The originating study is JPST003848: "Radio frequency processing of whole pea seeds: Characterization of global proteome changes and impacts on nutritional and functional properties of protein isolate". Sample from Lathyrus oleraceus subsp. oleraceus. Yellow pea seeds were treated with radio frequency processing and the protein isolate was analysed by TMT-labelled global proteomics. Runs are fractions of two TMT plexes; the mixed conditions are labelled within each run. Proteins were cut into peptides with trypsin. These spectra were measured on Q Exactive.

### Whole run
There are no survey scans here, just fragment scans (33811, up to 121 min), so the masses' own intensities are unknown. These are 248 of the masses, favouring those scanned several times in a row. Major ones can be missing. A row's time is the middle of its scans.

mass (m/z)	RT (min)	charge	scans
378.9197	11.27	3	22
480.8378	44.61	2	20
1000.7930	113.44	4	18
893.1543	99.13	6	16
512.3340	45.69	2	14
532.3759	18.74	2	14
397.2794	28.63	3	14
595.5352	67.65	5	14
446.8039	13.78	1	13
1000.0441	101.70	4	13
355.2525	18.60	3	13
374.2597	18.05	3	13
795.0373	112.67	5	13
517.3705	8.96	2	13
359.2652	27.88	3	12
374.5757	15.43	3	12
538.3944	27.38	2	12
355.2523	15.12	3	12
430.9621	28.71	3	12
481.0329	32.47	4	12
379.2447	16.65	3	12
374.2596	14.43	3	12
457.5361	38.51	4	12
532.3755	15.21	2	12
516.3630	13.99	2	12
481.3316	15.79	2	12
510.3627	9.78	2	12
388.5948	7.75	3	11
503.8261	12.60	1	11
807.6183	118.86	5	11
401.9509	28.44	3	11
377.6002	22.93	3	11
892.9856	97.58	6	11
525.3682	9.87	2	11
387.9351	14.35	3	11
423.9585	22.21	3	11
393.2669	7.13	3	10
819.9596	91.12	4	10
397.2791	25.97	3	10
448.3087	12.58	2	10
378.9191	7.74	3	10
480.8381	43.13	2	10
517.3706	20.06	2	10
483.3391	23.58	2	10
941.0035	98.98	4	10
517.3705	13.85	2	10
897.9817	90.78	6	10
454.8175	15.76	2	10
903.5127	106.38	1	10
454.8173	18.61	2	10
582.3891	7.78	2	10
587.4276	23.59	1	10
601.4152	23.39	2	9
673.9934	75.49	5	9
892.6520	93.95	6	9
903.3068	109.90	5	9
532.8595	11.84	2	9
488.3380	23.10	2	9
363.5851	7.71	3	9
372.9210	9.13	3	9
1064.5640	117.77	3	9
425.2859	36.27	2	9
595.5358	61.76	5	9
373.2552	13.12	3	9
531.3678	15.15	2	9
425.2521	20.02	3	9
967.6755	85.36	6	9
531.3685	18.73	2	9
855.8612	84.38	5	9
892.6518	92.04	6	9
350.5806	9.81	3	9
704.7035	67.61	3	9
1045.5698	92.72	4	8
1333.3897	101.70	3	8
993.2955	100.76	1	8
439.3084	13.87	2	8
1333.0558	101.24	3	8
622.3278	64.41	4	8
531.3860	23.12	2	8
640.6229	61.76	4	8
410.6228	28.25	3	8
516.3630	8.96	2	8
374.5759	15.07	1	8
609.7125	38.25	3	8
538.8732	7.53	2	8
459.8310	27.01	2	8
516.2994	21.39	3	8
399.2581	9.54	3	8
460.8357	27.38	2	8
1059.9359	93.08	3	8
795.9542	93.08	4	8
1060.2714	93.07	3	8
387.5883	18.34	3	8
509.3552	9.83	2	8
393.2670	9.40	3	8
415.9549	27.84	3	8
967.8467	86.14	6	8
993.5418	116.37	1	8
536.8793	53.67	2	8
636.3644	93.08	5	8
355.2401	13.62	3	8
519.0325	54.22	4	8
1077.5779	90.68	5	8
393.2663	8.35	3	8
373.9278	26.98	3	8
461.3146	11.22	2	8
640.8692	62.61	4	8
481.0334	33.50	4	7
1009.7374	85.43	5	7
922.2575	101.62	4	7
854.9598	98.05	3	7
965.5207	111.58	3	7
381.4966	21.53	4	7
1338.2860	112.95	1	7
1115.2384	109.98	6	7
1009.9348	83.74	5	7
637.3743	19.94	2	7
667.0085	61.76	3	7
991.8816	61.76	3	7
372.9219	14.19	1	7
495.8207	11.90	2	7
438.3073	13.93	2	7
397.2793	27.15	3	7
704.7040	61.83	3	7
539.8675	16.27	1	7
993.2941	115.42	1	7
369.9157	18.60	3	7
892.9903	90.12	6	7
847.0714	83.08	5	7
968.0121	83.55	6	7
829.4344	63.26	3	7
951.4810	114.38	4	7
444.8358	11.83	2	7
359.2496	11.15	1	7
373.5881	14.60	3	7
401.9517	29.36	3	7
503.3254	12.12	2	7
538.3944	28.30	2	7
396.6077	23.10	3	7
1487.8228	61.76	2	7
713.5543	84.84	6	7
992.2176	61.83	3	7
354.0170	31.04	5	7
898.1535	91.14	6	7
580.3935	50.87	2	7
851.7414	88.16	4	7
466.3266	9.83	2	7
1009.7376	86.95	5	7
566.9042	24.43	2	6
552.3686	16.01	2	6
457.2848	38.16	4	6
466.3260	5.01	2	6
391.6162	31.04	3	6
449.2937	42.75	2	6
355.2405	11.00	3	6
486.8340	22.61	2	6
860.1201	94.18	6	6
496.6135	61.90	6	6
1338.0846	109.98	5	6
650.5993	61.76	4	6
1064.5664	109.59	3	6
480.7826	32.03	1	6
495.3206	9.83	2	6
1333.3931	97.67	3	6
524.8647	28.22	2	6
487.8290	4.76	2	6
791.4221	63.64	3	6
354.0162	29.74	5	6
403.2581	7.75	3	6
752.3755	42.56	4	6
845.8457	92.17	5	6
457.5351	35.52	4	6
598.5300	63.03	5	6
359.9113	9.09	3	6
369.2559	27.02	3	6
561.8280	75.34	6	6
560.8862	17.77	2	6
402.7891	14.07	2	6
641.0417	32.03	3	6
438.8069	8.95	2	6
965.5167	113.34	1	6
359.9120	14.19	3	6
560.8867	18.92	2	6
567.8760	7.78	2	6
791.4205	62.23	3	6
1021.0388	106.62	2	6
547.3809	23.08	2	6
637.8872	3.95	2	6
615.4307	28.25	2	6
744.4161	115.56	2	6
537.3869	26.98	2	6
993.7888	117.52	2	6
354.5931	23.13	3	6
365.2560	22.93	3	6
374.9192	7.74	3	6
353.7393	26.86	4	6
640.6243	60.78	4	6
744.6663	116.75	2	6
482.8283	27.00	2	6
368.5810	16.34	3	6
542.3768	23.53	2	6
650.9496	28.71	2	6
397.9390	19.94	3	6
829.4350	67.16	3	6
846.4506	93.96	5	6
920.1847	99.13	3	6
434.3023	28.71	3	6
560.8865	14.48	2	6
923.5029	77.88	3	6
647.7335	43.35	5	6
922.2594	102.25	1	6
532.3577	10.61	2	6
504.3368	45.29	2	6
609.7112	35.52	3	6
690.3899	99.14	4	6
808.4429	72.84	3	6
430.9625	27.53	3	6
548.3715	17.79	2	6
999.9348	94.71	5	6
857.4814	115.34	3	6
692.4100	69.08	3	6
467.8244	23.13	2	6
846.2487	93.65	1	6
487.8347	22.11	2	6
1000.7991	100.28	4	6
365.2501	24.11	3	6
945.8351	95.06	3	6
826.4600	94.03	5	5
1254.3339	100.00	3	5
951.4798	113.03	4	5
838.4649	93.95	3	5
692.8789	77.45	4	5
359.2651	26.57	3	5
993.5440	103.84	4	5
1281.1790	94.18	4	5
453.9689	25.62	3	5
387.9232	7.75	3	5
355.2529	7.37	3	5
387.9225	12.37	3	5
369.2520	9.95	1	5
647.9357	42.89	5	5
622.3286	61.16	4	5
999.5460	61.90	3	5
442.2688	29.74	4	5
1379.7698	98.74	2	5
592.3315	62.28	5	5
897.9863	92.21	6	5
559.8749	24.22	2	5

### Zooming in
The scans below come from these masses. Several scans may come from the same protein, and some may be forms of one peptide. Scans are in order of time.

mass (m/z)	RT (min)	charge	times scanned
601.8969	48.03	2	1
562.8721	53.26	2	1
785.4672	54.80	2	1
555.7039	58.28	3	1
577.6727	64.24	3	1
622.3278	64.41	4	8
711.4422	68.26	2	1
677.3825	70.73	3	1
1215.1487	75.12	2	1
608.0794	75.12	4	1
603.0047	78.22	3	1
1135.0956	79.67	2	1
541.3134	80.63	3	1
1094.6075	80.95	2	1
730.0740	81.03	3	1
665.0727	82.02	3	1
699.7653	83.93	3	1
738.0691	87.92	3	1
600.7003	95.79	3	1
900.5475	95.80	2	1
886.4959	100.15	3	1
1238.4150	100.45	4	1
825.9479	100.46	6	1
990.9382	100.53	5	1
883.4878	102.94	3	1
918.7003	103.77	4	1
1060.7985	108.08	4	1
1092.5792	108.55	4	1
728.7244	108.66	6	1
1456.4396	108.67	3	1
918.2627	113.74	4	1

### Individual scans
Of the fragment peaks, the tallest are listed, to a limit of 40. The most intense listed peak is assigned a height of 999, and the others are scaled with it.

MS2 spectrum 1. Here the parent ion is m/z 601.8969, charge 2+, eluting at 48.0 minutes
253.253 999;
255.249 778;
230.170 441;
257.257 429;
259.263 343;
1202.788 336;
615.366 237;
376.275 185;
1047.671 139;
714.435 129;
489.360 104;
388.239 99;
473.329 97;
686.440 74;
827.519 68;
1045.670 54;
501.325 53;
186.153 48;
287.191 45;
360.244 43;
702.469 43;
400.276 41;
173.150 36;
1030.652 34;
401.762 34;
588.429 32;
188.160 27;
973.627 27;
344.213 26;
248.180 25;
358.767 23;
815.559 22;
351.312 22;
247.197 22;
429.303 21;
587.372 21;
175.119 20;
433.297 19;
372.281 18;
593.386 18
Peak annotations: 376.275 [y1]; 489.360 [y2]; 588.429 [y3]; 702.469 [y4]; 815.559 [y5]; 287.191 [b1]; 388.239 [b2]; 501.325 [b3]; 615.366 [b4]; 714.435 [b5]; 827.519 [b6]; 360.244 [a2]; 473.329 [a3]; 587.372 [a4]; 686.440 [a5]; 593.386 [p-NH3 2+]; 1202.788 [p]; 230.170 [tag ion]
Candidates:
  (tmt)-GTLNVLK(tmt) | very strong, 99%

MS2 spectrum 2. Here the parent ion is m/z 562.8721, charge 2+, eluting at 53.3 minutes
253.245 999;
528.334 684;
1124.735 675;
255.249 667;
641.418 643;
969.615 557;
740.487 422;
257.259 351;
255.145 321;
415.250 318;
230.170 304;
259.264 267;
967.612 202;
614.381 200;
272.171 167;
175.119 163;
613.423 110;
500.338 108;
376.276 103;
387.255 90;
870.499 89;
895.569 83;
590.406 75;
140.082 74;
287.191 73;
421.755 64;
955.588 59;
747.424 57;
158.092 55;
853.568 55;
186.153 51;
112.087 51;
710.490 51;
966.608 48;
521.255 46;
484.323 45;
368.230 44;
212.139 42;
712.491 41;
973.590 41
Peak annotations: 175.119 [y1]; 272.171 [y2]; 484.323 [y4]; 710.490 [y6]; 287.191 [b1]; 415.250 [b2]; 528.334 [b3]; 641.418 [b4]; 740.487 [b5]; 853.568 [b6]; 158.092 [y1-NH3]; 255.145 [y2-NH3]; 368.230 [y3-NH3]; 387.255 [a2]; 500.338 [a3]; 613.423 [a4]; 712.491 [a5]; 1124.735 [p]; 112.087 [immonium R-NH3]; 230.170 [tag ion]
Candidates:
  (tmt)-GQLIVLPR | very strong, 99%

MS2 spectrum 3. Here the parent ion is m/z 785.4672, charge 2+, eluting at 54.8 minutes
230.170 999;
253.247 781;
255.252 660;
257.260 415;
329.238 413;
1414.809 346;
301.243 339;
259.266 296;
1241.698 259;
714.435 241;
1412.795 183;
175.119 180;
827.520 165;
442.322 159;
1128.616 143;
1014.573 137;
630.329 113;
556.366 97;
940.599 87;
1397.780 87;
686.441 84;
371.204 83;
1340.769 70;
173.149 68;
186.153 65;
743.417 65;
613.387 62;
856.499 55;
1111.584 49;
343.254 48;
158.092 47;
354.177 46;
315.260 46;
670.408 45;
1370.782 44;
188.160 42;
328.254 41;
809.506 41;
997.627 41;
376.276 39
Peak annotations: 175.119 [y1]; 630.329 [y6]; 743.417 [y7]; 856.499 [y8]; 1014.573 [y10]; 1128.616 [y11]; 1241.698 [y12]; 329.238 [b1]; 442.322 [b2]; 556.366 [b3]; 613.387 [b4]; 714.435 [b5]; 827.520 [b6]; 940.599 [b7]; 997.627 [b8]; 158.092 [y1-NH3]; 371.204 [y3-NH3]; 1111.584 [y11-NH3]; 809.506 [b6-H2O]; 301.243 [a1]; 686.441 [a5]; 230.170 [tag ion]
Candidates:
  (tmt)-VLNGTLLGGQNVR | very strong, 99%

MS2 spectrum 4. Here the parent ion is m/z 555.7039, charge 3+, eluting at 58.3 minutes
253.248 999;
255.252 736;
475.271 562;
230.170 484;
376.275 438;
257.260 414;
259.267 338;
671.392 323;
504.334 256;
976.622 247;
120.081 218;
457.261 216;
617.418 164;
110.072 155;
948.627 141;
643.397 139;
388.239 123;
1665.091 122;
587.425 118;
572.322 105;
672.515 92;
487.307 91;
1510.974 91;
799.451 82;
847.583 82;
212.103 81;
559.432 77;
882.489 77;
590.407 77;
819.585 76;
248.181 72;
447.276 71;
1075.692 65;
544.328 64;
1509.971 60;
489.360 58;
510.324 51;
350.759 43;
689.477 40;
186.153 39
Peak annotations: 376.275 [y1]; 489.360 [y2]; 590.407 [y3]; 689.477 [y4]; 587.425 [b1]; 350.759 [b2 2+]; 847.583 [b3]; 976.622 [b4]; 1075.692 [b5]; 559.432 [a1]; 672.515 [a2]; 819.585 [a3]; 948.627 [a4]; 1665.091 [p]; 120.081 [immonium F]; 230.170 [tag ion]
Candidates:
  (tmt)-K(tmt)IFEVTLK(tmt) | very strong, 99%

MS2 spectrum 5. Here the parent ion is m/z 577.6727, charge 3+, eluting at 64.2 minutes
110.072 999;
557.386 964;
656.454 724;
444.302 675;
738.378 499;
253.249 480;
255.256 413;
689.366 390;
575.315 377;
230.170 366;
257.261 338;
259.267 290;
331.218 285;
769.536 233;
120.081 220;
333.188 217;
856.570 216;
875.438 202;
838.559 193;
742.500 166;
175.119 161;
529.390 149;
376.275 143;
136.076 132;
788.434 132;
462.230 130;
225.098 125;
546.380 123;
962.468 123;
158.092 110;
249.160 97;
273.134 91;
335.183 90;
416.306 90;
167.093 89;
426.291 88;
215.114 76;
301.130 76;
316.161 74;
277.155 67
Peak annotations: 175.119 [y1]; 333.188 [y3]; 462.230 [y4]; 575.315 [y5]; 738.378 [y6]; 875.438 [y7]; 962.468 [y8]; 331.218 [b1]; 444.302 [b2]; 557.386 [b3]; 656.454 [b4]; 769.536 [b5]; 856.570 [b6]; 158.092 [y1-NH3]; 215.114 [y2-NH3]; 316.161 [y3-NH3]; 426.291 [b2-H2O]; 838.559 [b6-H2O]; 416.306 [a2]; 529.390 [a3]; 225.098 [SH internal]; 249.160 [YL-CO internal]; 273.134 [HY-CO internal]; 277.155 [YL internal]; 301.130 [HY internal]; 110.072 [immonium H]; 136.076 [immonium Y]; 230.170 [tag ion]
Candidates:
  (tmt)-TLIVLSHYLETGR | very strong, 99%

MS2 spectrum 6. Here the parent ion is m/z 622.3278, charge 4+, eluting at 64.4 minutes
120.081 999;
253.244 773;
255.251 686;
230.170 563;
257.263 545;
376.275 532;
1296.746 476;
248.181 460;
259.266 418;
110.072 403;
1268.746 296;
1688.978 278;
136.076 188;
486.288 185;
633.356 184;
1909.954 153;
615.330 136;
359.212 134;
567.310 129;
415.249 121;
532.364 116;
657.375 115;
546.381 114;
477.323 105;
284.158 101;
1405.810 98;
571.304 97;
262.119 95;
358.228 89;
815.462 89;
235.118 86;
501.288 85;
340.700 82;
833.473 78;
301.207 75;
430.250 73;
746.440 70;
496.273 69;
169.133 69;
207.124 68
Peak annotations: no assignments
Candidates: unknown

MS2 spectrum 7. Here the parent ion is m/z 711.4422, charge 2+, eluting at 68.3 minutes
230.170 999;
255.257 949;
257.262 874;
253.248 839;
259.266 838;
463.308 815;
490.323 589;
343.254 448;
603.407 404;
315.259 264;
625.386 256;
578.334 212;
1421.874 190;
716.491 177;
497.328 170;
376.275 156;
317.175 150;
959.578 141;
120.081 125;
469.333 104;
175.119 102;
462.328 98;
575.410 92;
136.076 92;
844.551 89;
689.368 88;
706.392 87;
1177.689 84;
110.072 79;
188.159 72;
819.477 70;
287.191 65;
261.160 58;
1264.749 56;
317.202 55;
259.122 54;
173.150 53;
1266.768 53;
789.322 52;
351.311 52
Peak annotations: 376.275 [y1]; 603.407 [y3]; 716.491 [y4]; 343.254 [b1]; 490.323 [b2]; 706.392 [b4]; 819.477 [b5]; 315.259 [a1]; 462.328 [a2]; 1421.874 [p]; 120.081 [immonium F]; 230.170 [tag ion]
Candidates:
  (tmt)-LFESINLK(tmt) | moderate, 70%
  something else | very weak, 30%

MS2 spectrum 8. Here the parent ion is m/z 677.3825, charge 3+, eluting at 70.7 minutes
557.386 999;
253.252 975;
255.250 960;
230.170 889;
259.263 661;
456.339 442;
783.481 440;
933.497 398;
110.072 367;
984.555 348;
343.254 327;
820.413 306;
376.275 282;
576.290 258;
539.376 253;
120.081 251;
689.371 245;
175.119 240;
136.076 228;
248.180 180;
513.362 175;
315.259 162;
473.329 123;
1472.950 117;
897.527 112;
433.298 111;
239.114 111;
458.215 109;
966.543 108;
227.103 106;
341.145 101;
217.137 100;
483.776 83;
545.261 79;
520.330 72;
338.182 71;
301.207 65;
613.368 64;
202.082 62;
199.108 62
Peak annotations: 175.119 [y1]; 338.182 [y2]; 576.290 [y4]; 689.371 [y5]; 820.413 [y6]; 933.497 [y7]; 343.254 [b1]; 456.339 [b2]; 557.386 [b3]; 783.481 [b5]; 897.527 [b6]; 984.555 [b7]; 458.215 [y3-NH3]; 539.376 [b3-H2O]; 966.543 [b7-H2O]; 315.259 [a1]; 199.108 [TP internal]; 202.082 [NS internal]; 227.103 [PE internal]; 239.114 [TH internal]; 341.145 [PEN internal]; 110.072 [immonium H]; 136.076 [immonium Y]; 230.170 [tag ion]
Candidates:
  (tmt)-ILTPENSLLMITHYR | very strong, 99%

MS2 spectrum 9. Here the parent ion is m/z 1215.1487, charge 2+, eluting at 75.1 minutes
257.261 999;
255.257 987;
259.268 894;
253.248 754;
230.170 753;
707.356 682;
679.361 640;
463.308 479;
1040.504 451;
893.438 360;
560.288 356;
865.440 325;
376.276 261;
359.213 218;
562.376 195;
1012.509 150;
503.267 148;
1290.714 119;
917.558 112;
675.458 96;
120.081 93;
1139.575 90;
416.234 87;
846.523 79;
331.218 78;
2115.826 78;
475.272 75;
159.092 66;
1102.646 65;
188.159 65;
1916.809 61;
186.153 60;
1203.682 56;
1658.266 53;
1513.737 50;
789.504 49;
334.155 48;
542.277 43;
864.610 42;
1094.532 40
Peak annotations: 376.276 [y1]; 463.308 [y2]; 562.376 [y3]; 675.458 [y4]; 789.504 [y5]; 846.523 [y6]; 917.558 [y7]; 1102.646 [y10]; 1203.682 [y11]; 1290.714 [y12]; 359.213 [b1]; 416.234 [b2]; 503.267 [b3]; 560.288 [b4]; 707.356 [b5]; 893.438 [b6]; 1040.504 [b7]; 1139.575 [b8]; 542.277 [b4-H2O]; 331.218 [a1]; 475.272 [a3]; 679.361 [a5]; 865.440 [a6]; 1012.509 [a7]; 334.155 [FW internal]; 120.081 [immonium F]; 159.092 [immonium W]; 230.170 [tag ion]
Candidates:
  (tmt)-EGSGFWFVSTGGAAGNLVSK(tmt) | very strong, 99%

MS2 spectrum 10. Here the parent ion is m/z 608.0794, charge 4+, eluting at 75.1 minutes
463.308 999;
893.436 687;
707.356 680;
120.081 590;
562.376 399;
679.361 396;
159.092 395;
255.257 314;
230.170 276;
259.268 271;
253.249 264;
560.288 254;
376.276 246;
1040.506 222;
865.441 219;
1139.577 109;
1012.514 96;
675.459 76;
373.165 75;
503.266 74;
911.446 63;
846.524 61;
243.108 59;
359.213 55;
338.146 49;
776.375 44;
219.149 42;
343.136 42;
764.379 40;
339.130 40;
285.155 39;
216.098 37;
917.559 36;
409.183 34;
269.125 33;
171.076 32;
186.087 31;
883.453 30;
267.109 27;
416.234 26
Same neutral mass as scan 9, at another charge and at about the same time. Shared peaks include that scan's b7, b8, y1, y2, y3, y4, y6 and y7.
Peak annotations: 376.276 [y1]; 463.308 [y2]; 562.376 [y3]; 675.459 [y4]; 846.524 [y6]; 917.559 [y7]; 359.213 [b1]; 416.234 [b2]; 503.266 [b3]; 560.288 [b4]; 707.356 [b5]; 893.436 [b6]; 1040.506 [b7]; 1139.577 [b8]; 679.361 [a5]; 865.441 [a6]; 1012.514 [a7]; 186.087 [GGA internal]; 216.098 [TGG internal]; 243.108 [AGN internal]; 285.155 [GNL internal]; 120.081 [immonium F]; 159.092 [immonium W]; 230.170 [tag ion]
Candidates:
  (tmt)-EGSGFWFVSTGGAAGNLVSK(tmt) | very strong, 99%

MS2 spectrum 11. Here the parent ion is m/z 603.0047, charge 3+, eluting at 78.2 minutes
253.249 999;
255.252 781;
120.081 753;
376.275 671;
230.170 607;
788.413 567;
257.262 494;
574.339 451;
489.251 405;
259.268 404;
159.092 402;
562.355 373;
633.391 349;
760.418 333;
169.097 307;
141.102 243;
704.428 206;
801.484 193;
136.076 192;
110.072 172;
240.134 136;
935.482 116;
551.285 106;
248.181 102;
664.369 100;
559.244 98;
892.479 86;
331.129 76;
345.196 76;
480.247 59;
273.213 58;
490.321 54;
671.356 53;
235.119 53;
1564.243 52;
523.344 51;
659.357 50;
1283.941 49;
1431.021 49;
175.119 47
Peak annotations: 376.275 [y1]; 562.355 [y2]; 633.391 [y3]; 704.428 [y4]; 801.484 [y5]; 345.196 [b1]; 489.251 [b3]; 788.413 [b5]; 935.482 [b6]; 760.418 [a5]; 240.134 [APA internal]; 120.081 [immonium F]; 159.092 [immonium W]; 230.170 [tag ion]
Candidates:
  (tmt)-DSGLWFAPAAWK(tmt) | very strong, 99%

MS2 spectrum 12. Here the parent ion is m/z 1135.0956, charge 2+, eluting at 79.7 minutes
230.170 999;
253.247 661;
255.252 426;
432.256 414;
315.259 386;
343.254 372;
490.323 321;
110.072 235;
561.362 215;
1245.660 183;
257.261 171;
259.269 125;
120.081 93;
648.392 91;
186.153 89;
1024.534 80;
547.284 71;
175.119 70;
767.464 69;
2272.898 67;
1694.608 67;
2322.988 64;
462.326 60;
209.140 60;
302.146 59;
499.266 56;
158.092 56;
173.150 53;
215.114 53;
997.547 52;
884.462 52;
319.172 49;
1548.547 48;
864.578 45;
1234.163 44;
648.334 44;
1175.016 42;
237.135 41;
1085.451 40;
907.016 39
Peak annotations: 175.119 [y1]; 319.172 [y3]; 432.256 [y4]; 547.284 [y5]; 648.334 [y6]; 884.462 [y8]; 997.547 [y9]; 1245.660 [y11]; 343.254 [b1]; 490.323 [b2]; 561.362 [b3]; 648.392 [b4]; 1024.534 [b7]; 158.092 [y1-NH3]; 215.114 [y2-NH3]; 302.146 [y3-NH3]; 315.259 [a1]; 462.326 [a2]; 209.140 [HV-CO internal]; 237.135 [HV internal]; 499.266 [TFIH internal]; 110.072 [immonium H]; 120.081 [immonium F]; 230.170 [tag ion]
Candidates:
  (tmt)-IFASFNDTFIHVTDLSGR | very strong, 99%

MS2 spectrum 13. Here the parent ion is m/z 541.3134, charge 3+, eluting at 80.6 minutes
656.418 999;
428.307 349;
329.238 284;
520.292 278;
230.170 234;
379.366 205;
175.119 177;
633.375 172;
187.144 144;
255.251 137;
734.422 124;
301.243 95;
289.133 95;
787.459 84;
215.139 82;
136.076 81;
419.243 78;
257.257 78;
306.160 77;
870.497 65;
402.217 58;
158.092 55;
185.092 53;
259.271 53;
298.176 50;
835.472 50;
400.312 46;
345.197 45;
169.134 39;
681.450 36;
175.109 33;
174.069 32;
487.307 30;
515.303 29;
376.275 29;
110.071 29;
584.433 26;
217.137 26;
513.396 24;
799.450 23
Peak annotations: 175.119 [y1]; 306.160 [y2]; 419.243 [y3]; 520.292 [y4]; 633.375 [y5]; 734.422 [y6]; 835.472 [y7]; 329.238 [b1]; 428.307 [b2]; 656.418 [b4]; 787.459 [b5]; 158.092 [y1-NH3]; 289.133 [y2-NH3]; 402.217 [y3-NH3]; 870.497 [b6-H2O]; 301.243 [a1]; 400.312 [a2]; 513.396 [a3]; 187.144 [TL-CO internal]; 215.139 [TL internal]; 230.170 [tag ion]
Candidates:
  (tmt)-VVLDMTTLTIMR | very strong, 99%

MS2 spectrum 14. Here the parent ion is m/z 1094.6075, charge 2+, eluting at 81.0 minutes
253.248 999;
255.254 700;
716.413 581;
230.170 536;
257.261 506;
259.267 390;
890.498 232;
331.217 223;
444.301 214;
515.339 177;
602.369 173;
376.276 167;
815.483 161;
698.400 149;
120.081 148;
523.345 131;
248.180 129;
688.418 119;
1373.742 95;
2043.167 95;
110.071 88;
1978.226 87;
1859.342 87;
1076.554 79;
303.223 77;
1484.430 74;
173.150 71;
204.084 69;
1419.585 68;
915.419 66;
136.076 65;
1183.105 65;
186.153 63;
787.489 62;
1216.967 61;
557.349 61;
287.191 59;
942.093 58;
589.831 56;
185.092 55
Peak annotations: 376.276 [y1]; 523.345 [y2]; 890.498 [y5]; 1076.554 [y7]; 1373.742 [y10]; 331.217 [b1]; 444.301 [b2]; 515.339 [b3]; 602.369 [b4]; 716.413 [b5]; 815.483 [b6]; 698.400 [b5-H2O]; 303.223 [a1]; 688.418 [a5]; 787.489 [a6]; 120.081 [immonium F]; 136.076 [immonium Y]; 230.170 [tag ion]
Candidates:
  (tmt)-TLASNVPSLADFGYFK(tmt) | very strong, 99%

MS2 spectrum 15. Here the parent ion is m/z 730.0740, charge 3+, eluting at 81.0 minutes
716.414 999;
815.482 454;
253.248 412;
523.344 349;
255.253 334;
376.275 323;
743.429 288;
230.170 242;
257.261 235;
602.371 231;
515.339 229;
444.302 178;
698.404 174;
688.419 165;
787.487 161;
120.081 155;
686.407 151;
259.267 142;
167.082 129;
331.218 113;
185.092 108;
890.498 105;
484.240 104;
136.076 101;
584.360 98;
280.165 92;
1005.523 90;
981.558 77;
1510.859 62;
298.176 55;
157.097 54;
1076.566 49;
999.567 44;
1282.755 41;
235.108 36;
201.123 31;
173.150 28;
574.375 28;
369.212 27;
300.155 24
Same neutral mass as scan 14, in a different charge state and at about the same time. The peaks in common include scan 14's b3, b4, b5, b6, y1, y2, y5 and y7.
Peak annotations: 376.275 [y1]; 523.344 [y2]; 686.407 [y3]; 743.429 [y4]; 890.498 [y5]; 1005.523 [y6]; 1076.566 [y7]; 331.218 [b1]; 444.302 [b2]; 515.339 [b3]; 602.371 [b4]; 716.414 [b5]; 815.482 [b6]; 999.567 [b8]; 584.360 [b4-H2O]; 698.404 [b5-H2O]; 981.558 [b8-H2O]; 574.375 [a4]; 688.419 [a5]; 787.487 [a6]; 157.097 [PS-CO internal]; 167.082 [PS-H2O internal]; 185.092 [PS internal]; 201.123 [SL internal]; 280.165 [PSL-H2O internal]; 298.176 [PSL internal]; 300.155 [LAD internal]; 369.212 [PSLA internal]; 484.240 [PSLAD internal]; 120.081 [immonium F]; 136.076 [immonium Y]; 230.170 [tag ion]
Candidates:
  (tmt)-TLASNVPSLADFGYFK(tmt) | very strong, 99%

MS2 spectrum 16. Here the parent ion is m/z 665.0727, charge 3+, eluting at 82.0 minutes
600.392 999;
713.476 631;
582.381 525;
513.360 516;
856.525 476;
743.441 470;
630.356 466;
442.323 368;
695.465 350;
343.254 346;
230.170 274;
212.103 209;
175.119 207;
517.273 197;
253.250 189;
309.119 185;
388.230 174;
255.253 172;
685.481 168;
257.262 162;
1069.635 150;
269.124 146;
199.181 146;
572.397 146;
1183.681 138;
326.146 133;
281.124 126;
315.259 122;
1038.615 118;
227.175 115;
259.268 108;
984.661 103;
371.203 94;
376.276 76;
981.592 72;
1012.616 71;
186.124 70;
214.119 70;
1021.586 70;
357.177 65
Peak annotations: 175.119 [y1]; 388.230 [y3]; 517.273 [y4]; 630.356 [y5]; 743.441 [y6]; 856.525 [y7]; 1012.616 [y9]; 1069.635 [y10]; 1183.681 [y11]; 343.254 [b1]; 442.323 [b2]; 513.360 [b3]; 600.392 [b4]; 713.476 [b5]; 981.592 [b8]; 1038.615 [b9]; 371.203 [y3-NH3]; 582.381 [b4-H2O]; 695.465 [b5-H2O]; 1021.586 [b9-NH3]; 315.259 [a1]; 572.397 [a4]; 685.481 [a5]; 186.124 [NV-CO internal]; 199.181 [LL-CO internal]; 212.103 [PN internal]; 214.119 [NV internal]; 227.175 [LL internal]; 269.124 [PNG internal]; 326.146 [PNGG internal]; 357.177 [LEN internal]; 230.170 [tag ion]
Candidates:
  (tmt)-LVASLPNGGVLLLENVR | very strong, 99%

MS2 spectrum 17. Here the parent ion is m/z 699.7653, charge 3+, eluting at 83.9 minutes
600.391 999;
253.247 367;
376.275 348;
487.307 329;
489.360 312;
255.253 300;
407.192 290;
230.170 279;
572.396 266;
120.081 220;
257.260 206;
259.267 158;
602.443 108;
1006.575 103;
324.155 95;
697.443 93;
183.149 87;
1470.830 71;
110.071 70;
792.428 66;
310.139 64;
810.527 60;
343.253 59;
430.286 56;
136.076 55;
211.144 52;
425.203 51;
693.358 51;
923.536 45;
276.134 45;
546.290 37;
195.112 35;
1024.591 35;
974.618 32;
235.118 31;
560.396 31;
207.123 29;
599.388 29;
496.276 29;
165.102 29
Peak annotations: 376.275 [y1]; 489.360 [y2]; 602.443 [y3]; 974.618 [y6]; 343.253 [b1]; 430.286 [b2]; 487.307 [b3]; 600.391 [b4]; 697.443 [b5]; 923.536 [b7]; 1024.591 [b8]; 810.527 [y5-NH3]; 1006.575 [b8-H2O]; 572.396 [a4]; 183.149 [LP-CO internal]; 195.112 [PP internal]; 211.144 [LP internal]; 276.134 [FQ internal]; 324.155 [PPE internal]; 425.203 [PPET internal]; 120.081 [immonium F]; 230.170 [tag ion]
Candidates:
  (tmt)-LSGLPPETVFQPLLK(tmt) | very strong, 99%

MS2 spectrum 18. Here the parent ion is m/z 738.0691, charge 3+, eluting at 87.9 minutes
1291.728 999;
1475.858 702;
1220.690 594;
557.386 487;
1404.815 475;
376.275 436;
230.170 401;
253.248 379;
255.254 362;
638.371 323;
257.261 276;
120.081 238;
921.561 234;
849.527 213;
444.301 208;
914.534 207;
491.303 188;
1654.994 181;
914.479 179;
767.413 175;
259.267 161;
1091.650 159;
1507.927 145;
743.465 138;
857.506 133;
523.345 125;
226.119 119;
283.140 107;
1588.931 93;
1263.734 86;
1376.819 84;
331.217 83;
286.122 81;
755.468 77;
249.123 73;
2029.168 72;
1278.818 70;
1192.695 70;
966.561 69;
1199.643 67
Peak annotations: 376.275 [y1]; 491.303 [y2]; 638.371 [y3]; 767.413 [y4]; 914.479 [y5]; 331.217 [b1]; 444.301 [b2]; 557.386 [b3]; 743.465 [b4]; 857.506 [b5]; 914.534 [b6]; 1199.643 [b9]; 286.122 [GPM internal]; 120.081 [immonium F]; 230.170 [tag ion]
Candidates:
  (tmt)-TIIWNGPMGVFEFDK(tmt) | very strong, 99%
Further peaks fit a co-eluting peptide: (tmt)-FK(tmt)DLEEAIALNNSVPQGLSSSIFTQK(tmt)PSTIFK(tmt) (6+, m/z 738.59): 523.345 [y2]; 849.527 [b3]; 921.561 [y6]; 1091.650 [b5]; 1220.690 [b6]; 1278.818 [y7]; 1291.728 [b7]; 1404.815 [b8]; 1475.858 [b9]; 1507.927 [y9]; 1588.931 [b10]; 1654.994 [y10]; 2029.168 [y14]

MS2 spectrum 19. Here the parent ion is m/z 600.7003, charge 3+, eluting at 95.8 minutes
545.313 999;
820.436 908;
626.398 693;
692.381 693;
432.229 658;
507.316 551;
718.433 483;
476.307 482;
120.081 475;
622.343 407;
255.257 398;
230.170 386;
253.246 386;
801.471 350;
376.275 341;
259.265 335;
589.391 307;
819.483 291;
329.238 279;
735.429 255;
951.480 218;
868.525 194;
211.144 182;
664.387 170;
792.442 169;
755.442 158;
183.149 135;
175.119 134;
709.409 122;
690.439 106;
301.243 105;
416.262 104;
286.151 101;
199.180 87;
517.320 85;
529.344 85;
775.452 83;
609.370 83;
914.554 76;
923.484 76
Peak annotations: 175.119 [y1]; 416.262 [y3]; 529.344 [y4]; 626.398 [y5]; 755.442 [y6]; 868.525 [y7]; 329.238 [b1]; 476.307 [b2]; 589.391 [b3]; 718.433 [b4]; 819.483 [b5]; 286.151 [y2-NH3]; 609.370 [y5-NH3]; 801.471 [b5-H2O]; 914.554 [b6-H2O]; 301.243 [a1]; 690.439 [a4]; 120.081 [immonium F]; 230.170 [tag ion]
Candidates:
  (tmt)-VFIETILEPLIQR | very strong, 99%

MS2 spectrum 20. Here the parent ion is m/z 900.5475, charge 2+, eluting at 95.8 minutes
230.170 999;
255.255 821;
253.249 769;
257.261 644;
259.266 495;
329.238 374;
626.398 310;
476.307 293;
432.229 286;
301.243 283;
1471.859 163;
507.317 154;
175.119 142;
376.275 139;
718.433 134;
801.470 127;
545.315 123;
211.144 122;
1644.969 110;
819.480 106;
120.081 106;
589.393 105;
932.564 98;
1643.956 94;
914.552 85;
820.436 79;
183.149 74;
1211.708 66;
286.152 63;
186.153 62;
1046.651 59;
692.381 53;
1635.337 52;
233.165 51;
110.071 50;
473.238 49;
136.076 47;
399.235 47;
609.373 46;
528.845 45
The same neutral mass as scan 19, at another charge and at about the same time. The peaks in common include that scan's b1, b2, b3, b4, b5, y1 and y5.
Peak annotations: 175.119 [y1]; 626.398 [y5]; 1211.708 [y10]; 1471.859 [y12]; 329.238 [b1]; 476.307 [b2]; 589.393 [b3]; 718.433 [b4]; 819.480 [b5]; 932.564 [b6]; 286.152 [y2-NH3]; 399.235 [y3-NH3]; 609.373 [y5-NH3]; 801.470 [b5-H2O]; 914.552 [b6-H2O]; 301.243 [a1]; 120.081 [immonium F]; 230.170 [tag ion]
Candidates:
  (tmt)-VFIETILEPLIQR | very strong, 99%

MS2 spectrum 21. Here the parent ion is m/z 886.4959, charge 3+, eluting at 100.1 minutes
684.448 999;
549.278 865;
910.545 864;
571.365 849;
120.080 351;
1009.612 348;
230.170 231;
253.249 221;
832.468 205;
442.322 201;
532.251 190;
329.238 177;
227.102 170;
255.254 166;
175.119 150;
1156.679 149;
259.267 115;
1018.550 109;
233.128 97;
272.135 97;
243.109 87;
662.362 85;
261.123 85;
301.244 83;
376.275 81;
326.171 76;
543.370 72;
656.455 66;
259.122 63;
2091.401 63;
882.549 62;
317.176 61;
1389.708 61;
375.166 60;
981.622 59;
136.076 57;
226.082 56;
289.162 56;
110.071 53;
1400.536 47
Peak annotations: 175.119 [y1]; 289.162 [y2]; 549.278 [y4]; 662.362 [y5]; 832.468 [y7]; 1018.550 [y8]; 329.238 [b1]; 442.322 [b2]; 571.365 [b3]; 684.448 [b4]; 910.545 [b6]; 1009.612 [b7]; 1156.679 [b8]; 272.135 [y2-NH3]; 532.251 [y4-NH3]; 301.244 [a1]; 543.370 [a3]; 656.455 [a4]; 882.549 [a6]; 981.622 [a7]; 227.102 [PE internal]; 233.128 [PY-CO internal]; 243.109 [NQ internal]; 261.123 [PY internal]; 326.171 [PEV internal]; 375.166 [PYN internal]; 120.080 [immonium F]; 136.076 [immonium Y]; 230.170 [tag ion]
Candidates:
  (tmt)-VLELPEVFIGANQWGLIPYNR | very strong, 99%

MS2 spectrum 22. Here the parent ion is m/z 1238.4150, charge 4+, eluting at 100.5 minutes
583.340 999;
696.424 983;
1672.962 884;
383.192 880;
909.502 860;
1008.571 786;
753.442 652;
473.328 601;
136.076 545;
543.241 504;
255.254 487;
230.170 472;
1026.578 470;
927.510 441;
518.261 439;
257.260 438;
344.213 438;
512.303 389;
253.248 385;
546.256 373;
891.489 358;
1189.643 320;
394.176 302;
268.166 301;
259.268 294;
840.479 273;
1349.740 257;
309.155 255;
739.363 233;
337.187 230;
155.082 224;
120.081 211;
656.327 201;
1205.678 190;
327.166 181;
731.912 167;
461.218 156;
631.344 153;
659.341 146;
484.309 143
Peak annotations: 473.328 [y2]; 1205.678 [y6]; 1349.740 [y8]; 731.912 [y9 2+]; 1672.962 [y11]; 344.213 [b1]; 512.303 [b3]; 583.340 [b4]; 696.424 [b5]; 753.442 [b6]; 840.479 [b7]; 927.510 [b8]; 1026.578 [b9]; 1189.643 [b10]; 909.502 [b8-H2O]; 1008.571 [b9-H2O]; 484.309 [a3]; 155.082 [PG internal]; 268.166 [PGL internal]; 309.155 [PTQ-H2O internal]; 327.166 [PTQ internal]; 383.192 [PGLD internal]; 543.241 [PTQTD internal]; 546.256 [PGLDY internal]; 656.327 [PTQTDL internal]; 659.341 [PGLDYI internal]; 120.081 [immonium F]; 136.076 [immonium Y]; 230.170 [tag ion]
Candidates:
  [+229.1629]-NPAALGSSVYFTAPGLDYIPTQTDLTIEIPILGSPC[+45.9877]K[+229.1629]EPK[+229.1629] | strong, 90%

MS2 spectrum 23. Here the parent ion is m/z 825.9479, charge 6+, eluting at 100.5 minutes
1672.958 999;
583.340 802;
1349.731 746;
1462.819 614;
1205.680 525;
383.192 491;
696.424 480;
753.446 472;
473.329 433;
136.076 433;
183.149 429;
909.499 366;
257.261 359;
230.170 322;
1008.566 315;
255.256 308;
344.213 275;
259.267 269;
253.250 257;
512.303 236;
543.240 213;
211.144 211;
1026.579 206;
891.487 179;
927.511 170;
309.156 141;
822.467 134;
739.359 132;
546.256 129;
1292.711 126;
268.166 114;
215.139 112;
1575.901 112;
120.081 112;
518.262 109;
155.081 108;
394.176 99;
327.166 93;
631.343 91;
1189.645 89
Same neutral mass as scan 22, at another charge and at about the same time. Recurring here: that scan's b6, b8, b9, b10, y2, y6, y8 and y11.
Peak annotations: 473.329 [y2]; 1205.680 [y6]; 1292.711 [y7]; 1349.731 [y8]; 1462.819 [y9]; 1575.901 [y10]; 1672.958 [y11]; 344.213 [b1]; 512.303 [b3]; 583.340 [b4]; 696.424 [b5]; 753.446 [b6]; 927.511 [b8]; 1026.579 [b9]; 1189.645 [b10]; 822.467 [b7-H2O]; 909.499 [b8-H2O]; 1008.566 [b9-H2O]; 155.081 [PG internal]; 183.149 [IP-CO internal]; 211.144 [IP internal]; 215.139 [LT internal]; 268.166 [PGL internal]; 309.156 [PTQ-H2O internal]; 327.166 [PTQ internal]; 383.192 [PGLD internal]; 543.240 [PTQTD internal]; 546.256 [PGLDY internal]; 120.081 [immonium F]; 136.076 [immonium Y]; 230.170 [tag ion]
Candidates:
  [+229.1629]-NPAALGSSVYFTAPGLDYIPTQTDLTIEIPILGSPC[+45.9877]K[+229.1629]EPK[+229.1629] | strong, 90%

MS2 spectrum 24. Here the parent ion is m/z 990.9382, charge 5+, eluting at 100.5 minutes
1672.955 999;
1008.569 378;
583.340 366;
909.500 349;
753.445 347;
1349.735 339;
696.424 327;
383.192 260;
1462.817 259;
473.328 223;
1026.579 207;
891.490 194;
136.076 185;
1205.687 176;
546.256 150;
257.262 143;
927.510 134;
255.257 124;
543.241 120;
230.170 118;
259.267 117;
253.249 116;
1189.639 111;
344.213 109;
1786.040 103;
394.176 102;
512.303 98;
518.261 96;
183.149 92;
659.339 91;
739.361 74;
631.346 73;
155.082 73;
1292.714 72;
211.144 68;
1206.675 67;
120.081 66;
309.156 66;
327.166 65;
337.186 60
The same neutral mass as scan 23, at another charge and at about the same time. Shared peaks include that scan's b9, b10, y2, y6, y7, y8, y9 and y11.
Peak annotations: 473.328 [y2]; 1205.687 [y6]; 1292.714 [y7]; 1349.735 [y8]; 1462.817 [y9]; 1672.955 [y11]; 1786.040 [y12]; 344.213 [b1]; 512.303 [b3]; 583.340 [b4]; 696.424 [b5]; 753.445 [b6]; 927.510 [b8]; 1026.579 [b9]; 1189.639 [b10]; 909.500 [b8-H2O]; 1008.569 [b9-H2O]; 155.082 [PG internal]; 183.149 [IP-CO internal]; 211.144 [IP internal]; 309.156 [PTQ-H2O internal]; 327.166 [PTQ internal]; 383.192 [PGLD internal]; 543.241 [PTQTD internal]; 546.256 [PGLDY internal]; 659.339 [PGLDYI internal]; 120.081 [immonium F]; 136.076 [immonium Y]; 230.170 [tag ion]
Candidates:
  [+229.1629]-NPAALGSSVYFTAPGLDYIPTQTDLTIEIPILGSPC[+45.9877]K[+229.1629]EPK[+229.1629] | strong, 90%

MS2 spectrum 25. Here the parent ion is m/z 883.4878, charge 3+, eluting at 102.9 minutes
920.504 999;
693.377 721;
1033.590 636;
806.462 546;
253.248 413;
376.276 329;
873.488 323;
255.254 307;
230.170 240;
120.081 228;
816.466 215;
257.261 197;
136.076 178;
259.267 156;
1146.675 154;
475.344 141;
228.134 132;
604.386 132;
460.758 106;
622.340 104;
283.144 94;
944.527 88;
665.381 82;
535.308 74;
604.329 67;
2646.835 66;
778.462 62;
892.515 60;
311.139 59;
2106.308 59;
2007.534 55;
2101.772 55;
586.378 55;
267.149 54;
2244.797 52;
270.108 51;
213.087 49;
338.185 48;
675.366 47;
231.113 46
Peak annotations: 376.276 [y1]; 475.344 [y2]; 604.386 [y3]; 816.466 [y5]; 873.488 [y6]; 944.527 [y7]; 535.308 [b3]; 622.340 [b4]; 693.377 [b5]; 806.462 [b6]; 920.504 [b7]; 1033.590 [b8]; 1146.675 [b9]; 586.378 [y3-H2O]; 604.329 [b4-H2O]; 675.366 [b5-H2O]; 665.381 [a5]; 778.462 [a6]; 892.515 [a7]; 213.087 [PD internal]; 228.134 [IN internal]; 270.108 [GPD internal]; 283.144 [YF-CO internal]; 311.139 [YF internal]; 120.081 [immonium F]; 136.076 [immonium Y]; 230.170 [tag ion]
Candidates:
  (tmt)-TGFSAINLIYFFTAGPDEVK(tmt) | very strong, 99%

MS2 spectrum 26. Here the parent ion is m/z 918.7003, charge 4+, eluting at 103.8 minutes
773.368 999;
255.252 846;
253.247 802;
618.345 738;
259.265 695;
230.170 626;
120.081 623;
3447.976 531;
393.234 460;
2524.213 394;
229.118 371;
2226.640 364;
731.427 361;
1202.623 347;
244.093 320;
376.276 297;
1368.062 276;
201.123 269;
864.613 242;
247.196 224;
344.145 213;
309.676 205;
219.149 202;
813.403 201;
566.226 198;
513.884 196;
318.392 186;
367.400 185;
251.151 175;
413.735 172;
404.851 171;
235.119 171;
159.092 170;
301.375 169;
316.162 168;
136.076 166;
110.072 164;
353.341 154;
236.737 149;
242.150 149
Peak annotations: no assignments
Candidates: no peptide assigned

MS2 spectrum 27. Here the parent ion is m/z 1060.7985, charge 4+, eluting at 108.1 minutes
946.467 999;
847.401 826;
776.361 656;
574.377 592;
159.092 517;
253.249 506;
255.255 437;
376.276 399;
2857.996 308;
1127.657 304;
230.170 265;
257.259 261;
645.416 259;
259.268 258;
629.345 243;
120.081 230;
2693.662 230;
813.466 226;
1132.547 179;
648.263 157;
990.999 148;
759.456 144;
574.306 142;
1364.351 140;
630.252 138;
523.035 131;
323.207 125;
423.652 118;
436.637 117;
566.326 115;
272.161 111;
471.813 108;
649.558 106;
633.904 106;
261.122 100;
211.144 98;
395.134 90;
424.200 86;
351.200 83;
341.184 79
Peak annotations: 376.276 [y1]; 574.377 [y3]; 645.416 [y4]; 323.207 [y4 2+]; 759.456 [y5]; 1127.657 [y9]; 574.306 [b4]; 776.361 [b6]; 847.401 [b7]; 946.467 [b8]; 1132.547 [b9]; 813.466 [y6-NH3]; 211.144 [LP internal]; 272.161 [IAS internal]; 648.263 [PSDSNF internal]; 120.081 [immonium F]; 159.092 [immonium W]; 230.170 [tag ion]
Candidates:
  (tmt)-SAADSDAVWNQFLPSDSNFIASVVSQFPSLANAPTK(tmt) | strong, 90%

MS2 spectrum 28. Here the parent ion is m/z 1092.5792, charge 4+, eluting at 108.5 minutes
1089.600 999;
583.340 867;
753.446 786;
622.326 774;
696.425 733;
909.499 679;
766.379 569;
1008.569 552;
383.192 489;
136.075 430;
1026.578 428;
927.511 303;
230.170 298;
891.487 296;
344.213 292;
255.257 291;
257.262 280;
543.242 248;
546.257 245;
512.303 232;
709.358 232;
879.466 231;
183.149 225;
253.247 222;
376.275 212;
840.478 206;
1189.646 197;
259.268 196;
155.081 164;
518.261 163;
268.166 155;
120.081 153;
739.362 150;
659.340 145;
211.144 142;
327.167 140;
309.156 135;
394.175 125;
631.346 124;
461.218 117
Relative to scan 22, the neutral mass is about 583.34 Da lighter. Shared peaks include that scan's b3, b4, b5, b6, b7, b8, b9 and b10. Shifted by that mass: scan 22's y6 to 622.326 (y3 here), y8 to 766.379 (y5 here), y11 to 1089.600 (y8 here).
Peak annotations: 376.275 [y1]; 622.326 [y3]; 709.358 [y4]; 766.379 [y5]; 879.466 [y6]; 1089.600 [y8]; 344.213 [b1]; 512.303 [b3]; 583.340 [b4]; 696.425 [b5]; 753.446 [b6]; 840.478 [b7]; 927.511 [b8]; 1026.578 [b9]; 1189.646 [b10]; 909.499 [b8-H2O]; 1008.569 [b9-H2O]; 155.081 [PG internal]; 183.149 [IP-CO internal]; 211.144 [IP internal]; 268.166 [PGL internal]; 309.156 [PTQ-H2O internal]; 327.167 [PTQ internal]; 383.192 [PGLD internal]; 543.242 [PTQTD internal]; 546.257 [PGLDY internal]; 659.340 [PGLDYI internal]; 120.081 [immonium F]; 136.075 [immonium Y]; 230.170 [tag ion]
Candidates:
  [+229.1629]-NPAALGSSVYFTAPGLDYIPTQTDLTIEIPILGSPC[+45.9877]K[+229.1629] | strong, 90%

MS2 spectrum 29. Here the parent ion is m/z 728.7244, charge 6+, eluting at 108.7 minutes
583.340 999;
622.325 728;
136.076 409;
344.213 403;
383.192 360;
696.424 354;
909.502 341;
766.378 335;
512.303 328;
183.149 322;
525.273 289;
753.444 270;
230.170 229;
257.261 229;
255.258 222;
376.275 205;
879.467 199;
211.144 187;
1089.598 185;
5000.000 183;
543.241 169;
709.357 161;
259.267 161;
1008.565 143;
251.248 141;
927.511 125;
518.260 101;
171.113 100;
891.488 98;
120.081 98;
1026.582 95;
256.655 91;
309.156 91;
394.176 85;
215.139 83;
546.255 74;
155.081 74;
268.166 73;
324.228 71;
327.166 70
Same neutral mass as scan 28, at another charge and at about the same time. Recurring here: scan 28's b8, b9, y1, y3, y4, y5, y6 and y8.
Peak annotations: 376.275 [y1]; 525.273 [y2]; 622.325 [y3]; 709.357 [y4]; 766.378 [y5]; 879.467 [y6]; 1089.598 [y8]; 344.213 [b1]; 512.303 [b3]; 583.340 [b4]; 696.424 [b5]; 753.444 [b6]; 927.511 [b8]; 1026.582 [b9]; 909.502 [b8-H2O]; 1008.565 [b9-H2O]; 155.081 [PG internal]; 171.113 [LG internal]; 183.149 [IP-CO internal]; 211.144 [IP internal]; 215.139 [LT internal]; 268.166 [PGL internal]; 309.156 [PTQ-H2O internal]; 324.228 [IPI internal]; 327.166 [PTQ internal]; 383.192 [PGLD internal]; 543.241 [PTQTD internal]; 546.255 [PGLDY internal]; 120.081 [immonium F]; 136.076 [immonium Y]; 230.170 [tag ion]
Candidates:
  [+229.1629]-NPAALGSSVYFTAPGLDYIPTQTDLTIEIPILGSPC[+45.9877]K[+229.1629] | strong, 90%

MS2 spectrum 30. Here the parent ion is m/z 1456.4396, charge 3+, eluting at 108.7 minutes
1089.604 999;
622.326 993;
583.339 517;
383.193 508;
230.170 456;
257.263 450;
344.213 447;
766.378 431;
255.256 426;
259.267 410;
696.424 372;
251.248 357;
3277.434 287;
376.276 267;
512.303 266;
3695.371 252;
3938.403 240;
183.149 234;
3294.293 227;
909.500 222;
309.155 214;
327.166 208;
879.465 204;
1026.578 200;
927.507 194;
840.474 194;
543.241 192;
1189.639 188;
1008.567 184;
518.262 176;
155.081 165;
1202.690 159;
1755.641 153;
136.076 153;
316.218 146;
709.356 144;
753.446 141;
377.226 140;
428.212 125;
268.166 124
The same neutral mass as scan 29, in a different charge state and at about the same time. Recurring here: that scan's b8, b9, y1, y3, y4, y5, y6 and y8.
Peak annotations: 376.276 [y1]; 622.326 [y3]; 709.356 [y4]; 766.378 [y5]; 879.465 [y6]; 1089.604 [y8]; 1202.690 [y9]; 344.213 [b1]; 512.303 [b3]; 583.339 [b4]; 696.424 [b5]; 753.446 [b6]; 840.474 [b7]; 927.507 [b8]; 1026.578 [b9]; 1189.639 [b10]; 909.500 [b8-H2O]; 1008.567 [b9-H2O]; 316.218 [a1]; 155.081 [PG internal]; 268.166 [PGL internal]; 309.155 [PTQ-H2O internal]; 327.166 [PTQ internal]; 383.193 [PGLD internal]; 428.212 [PTQT internal]; 543.241 [PTQTD internal]; 136.076 [immonium Y]; 230.170 [tag ion]
Candidates:
  [+229.1629]-NPAALGSSVYFTAPGLDYIPTQTDLTIEIPILGSPC[+45.9877]K[+229.1629] | strong, 90%

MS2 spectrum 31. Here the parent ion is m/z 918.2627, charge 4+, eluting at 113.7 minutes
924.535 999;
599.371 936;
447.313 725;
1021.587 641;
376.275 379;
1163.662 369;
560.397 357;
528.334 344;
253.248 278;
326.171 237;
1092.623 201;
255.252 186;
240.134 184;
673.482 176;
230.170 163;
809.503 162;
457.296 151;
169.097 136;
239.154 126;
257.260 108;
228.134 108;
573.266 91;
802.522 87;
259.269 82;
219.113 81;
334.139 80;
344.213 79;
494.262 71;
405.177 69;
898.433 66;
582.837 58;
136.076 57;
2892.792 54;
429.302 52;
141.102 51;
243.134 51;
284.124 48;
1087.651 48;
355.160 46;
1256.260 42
Peak annotations: 376.275 [y1]; 447.313 [y2]; 560.397 [y3]; 673.482 [y4]; 802.522 [y5]; 1087.651 [y8]; 344.213 [b1]; 457.296 [b2]; 528.334 [b3]; 599.371 [b4]; 809.503 [b6]; 924.535 [b7]; 1021.587 [b8]; 1092.623 [b9]; 1163.662 [b10]; 429.302 [a2]; 141.102 [AP-CO internal]; 169.097 [AP internal]; 219.113 [AF internal]; 228.134 [VQ internal]; 240.134 [AAP internal]; 243.134 [LE internal]; 284.124 [DPA internal]; 326.171 [PLD internal]; 334.139 [FAD internal]; 355.160 [DPAA internal]; 405.177 [AFAD internal]; 494.262 [PLDPA internal]; 573.266 [PAAFAD internal]; 136.076 [immonium Y]; 230.170 [tag ion]
Candidates:
  (tmt)-NIAAPLDPAAFADAVVQIYLDNAGDLELIAK(tmt) | very strong, 99%

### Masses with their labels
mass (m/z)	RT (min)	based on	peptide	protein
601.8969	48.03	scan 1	(tmt)-GTLNVLK(tmt)	NAD-dependent epimerase/dehydratase domain-containing protein (A0A9D5B967)
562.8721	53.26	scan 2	(tmt)-GQLIVLPR	Eukaryotic translation initiation factor 3 subunit K (A0A9D4XAY7)
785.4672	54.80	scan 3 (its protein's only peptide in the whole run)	(tmt)-VLNGTLLGGQNVR	Polyadenylate-binding protein rbp45 (A0A9D4X9B6) (rests on one peptide)
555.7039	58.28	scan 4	(tmt)-K(tmt)IFEVTLK(tmt)	W2 domain-containing protein (A0A9D4XVS8)
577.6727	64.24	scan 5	(tmt)-TLIVLSHYLETGR	Eukaryotic translation initiation factor 3 subunit K (A0A9D4XAY7)
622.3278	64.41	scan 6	no label	-
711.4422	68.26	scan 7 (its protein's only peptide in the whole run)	(tmt)-LFESINLK(tmt) (uncertain)	non-specific serine/threonine protein kinase (A0A9D4W4F3), if the peptide is right (rests on one peptide)
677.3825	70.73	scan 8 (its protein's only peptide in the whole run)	(tmt)-ILTPENSLLMITHYR	ABC transporter I member 6 (A0A9D4VGH4) (rests on one peptide)
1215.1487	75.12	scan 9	(tmt)-EGSGFWFVSTGGAAGNLVSK(tmt)	Uncharacterized protein (A0A9D5ADD6)
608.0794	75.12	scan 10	(tmt)-EGSGFWFVSTGGAAGNLVSK(tmt)	Uncharacterized protein (A0A9D5ADD6)
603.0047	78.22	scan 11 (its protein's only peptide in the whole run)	(tmt)-DSGLWFAPAAWK(tmt)	glucan endo-1,3-beta-D-glucosidase (A0A9D5GVE3) (rests on one peptide)
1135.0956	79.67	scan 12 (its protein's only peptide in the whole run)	(tmt)-IFASFNDTFIHVTDLSGR	40S ribosomal protein S14 (A0A9D5H085) (rests on one peptide)
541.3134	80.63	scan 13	(tmt)-VVLDMTTLTIMR	26S proteasome regulatory subunit S10B B (A0A9D4WJW7)
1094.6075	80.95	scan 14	(tmt)-TLASNVPSLADFGYFK(tmt)	Plant/T31B5-30 protein (A0A9D5BCE7)
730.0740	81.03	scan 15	(tmt)-TLASNVPSLADFGYFK(tmt)	Plant/T31B5-30 protein (A0A9D5BCE7)
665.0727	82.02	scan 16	(tmt)-LVASLPNGGVLLLENVR	Phosphoglycerate kinase (A0A9D5B9J8)
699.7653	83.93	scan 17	(tmt)-LSGLPPETVFQPLLK(tmt)	W2 domain-containing protein (A0A9D4XVS8)
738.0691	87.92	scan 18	(tmt)-TIIWNGPMGVFEFDK(tmt)	Phosphoglycerate kinase (A0A9D5B9J8)
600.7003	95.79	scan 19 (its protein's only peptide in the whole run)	(tmt)-VFIETILEPLIQR	Dihydroorotase, mitochondrial (A0A9D4VPV0) (rests on one peptide)
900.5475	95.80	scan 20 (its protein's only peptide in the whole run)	(tmt)-VFIETILEPLIQR	Dihydroorotase, mitochondrial (A0A9D4VPV0) (rests on one peptide)
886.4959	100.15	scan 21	(tmt)-VLELPEVFIGANQWGLIPYNR	Plant/T31B5-30 protein (A0A9D5BCE7)
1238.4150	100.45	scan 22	[+229.1629]-NPAALGSSVYFTAPGLDYIPTQTDLTIEIPILGSPC[+45.9877]K[+229.1629]EPK[+229.1629]	Uncharacterized protein (A0A9D5ADD6)
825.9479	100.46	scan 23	[+229.1629]-NPAALGSSVYFTAPGLDYIPTQTDLTIEIPILGSPC[+45.9877]K[+229.1629]EPK[+229.1629]	Uncharacterized protein (A0A9D5ADD6)
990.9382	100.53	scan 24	[+229.1629]-NPAALGSSVYFTAPGLDYIPTQTDLTIEIPILGSPC[+45.9877]K[+229.1629]EPK[+229.1629]	Uncharacterized protein (A0A9D5ADD6)
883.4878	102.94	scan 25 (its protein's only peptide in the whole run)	(tmt)-TGFSAINLIYFFTAGPDEVK(tmt)	Obg-like ATPase 1 (A0A9D5BN33) (rests on one peptide)
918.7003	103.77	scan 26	no label	-
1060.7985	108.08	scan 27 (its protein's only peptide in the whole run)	(tmt)-SAADSDAVWNQFLPSDSNFIASVVSQFPSLANAPTK(tmt)	F-box domain-containing protein (A0A9D5A798) (rests on one peptide)
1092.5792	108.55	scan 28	[+229.1629]-NPAALGSSVYFTAPGLDYIPTQTDLTIEIPILGSPC[+45.9877]K[+229.1629]	Uncharacterized protein (A0A9D5ADD6)
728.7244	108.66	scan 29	[+229.1629]-NPAALGSSVYFTAPGLDYIPTQTDLTIEIPILGSPC[+45.9877]K[+229.1629]	Uncharacterized protein (A0A9D5ADD6)
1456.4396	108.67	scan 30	[+229.1629]-NPAALGSSVYFTAPGLDYIPTQTDLTIEIPILGSPC[+45.9877]K[+229.1629]	Uncharacterized protein (A0A9D5ADD6)
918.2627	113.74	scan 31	(tmt)-NIAAPLDPAAFADAVVQIYLDNAGDLELIAK(tmt)	W2 domain-containing protein (A0A9D4XVS8)

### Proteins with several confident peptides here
- Scans 2 and 5: 2 peptides of Eukaryotic translation initiation factor 3 subunit K (KIW84_040699, A0A9D4XAY7). These scans cover residues 108-120 and 198-205 of its 234 residues.
- Scans 4, 17 and 31: 3 peptides of W2 domain-containing protein (KIW84_033421, A0A9D4XVS8). These scans cover residues 20-50, 158-172 and 247-254 of its 411 residues.
- Scans 9, 10, 22, 23, 24, 28, 29 and 30: 3 peptides of Uncharacterized protein (KIW84_051073, A0A9D5ADD6). These scans cover residues 73-112 and 119-138 of its 208 residues.
- Scans 14, 15 and 21: 2 peptides of Plant/T31B5-30 protein (KIW84_023854, A0A9D5BCE7). These scans cover residues 160-175 and 374-394 of its 671 residues.
- Scans 16 and 18: 2 peptides of Phosphoglycerate kinase (KIW84_010283, A0A9D5B9J8). These scans cover residues 180-196 and 391-405 of its 480 residues.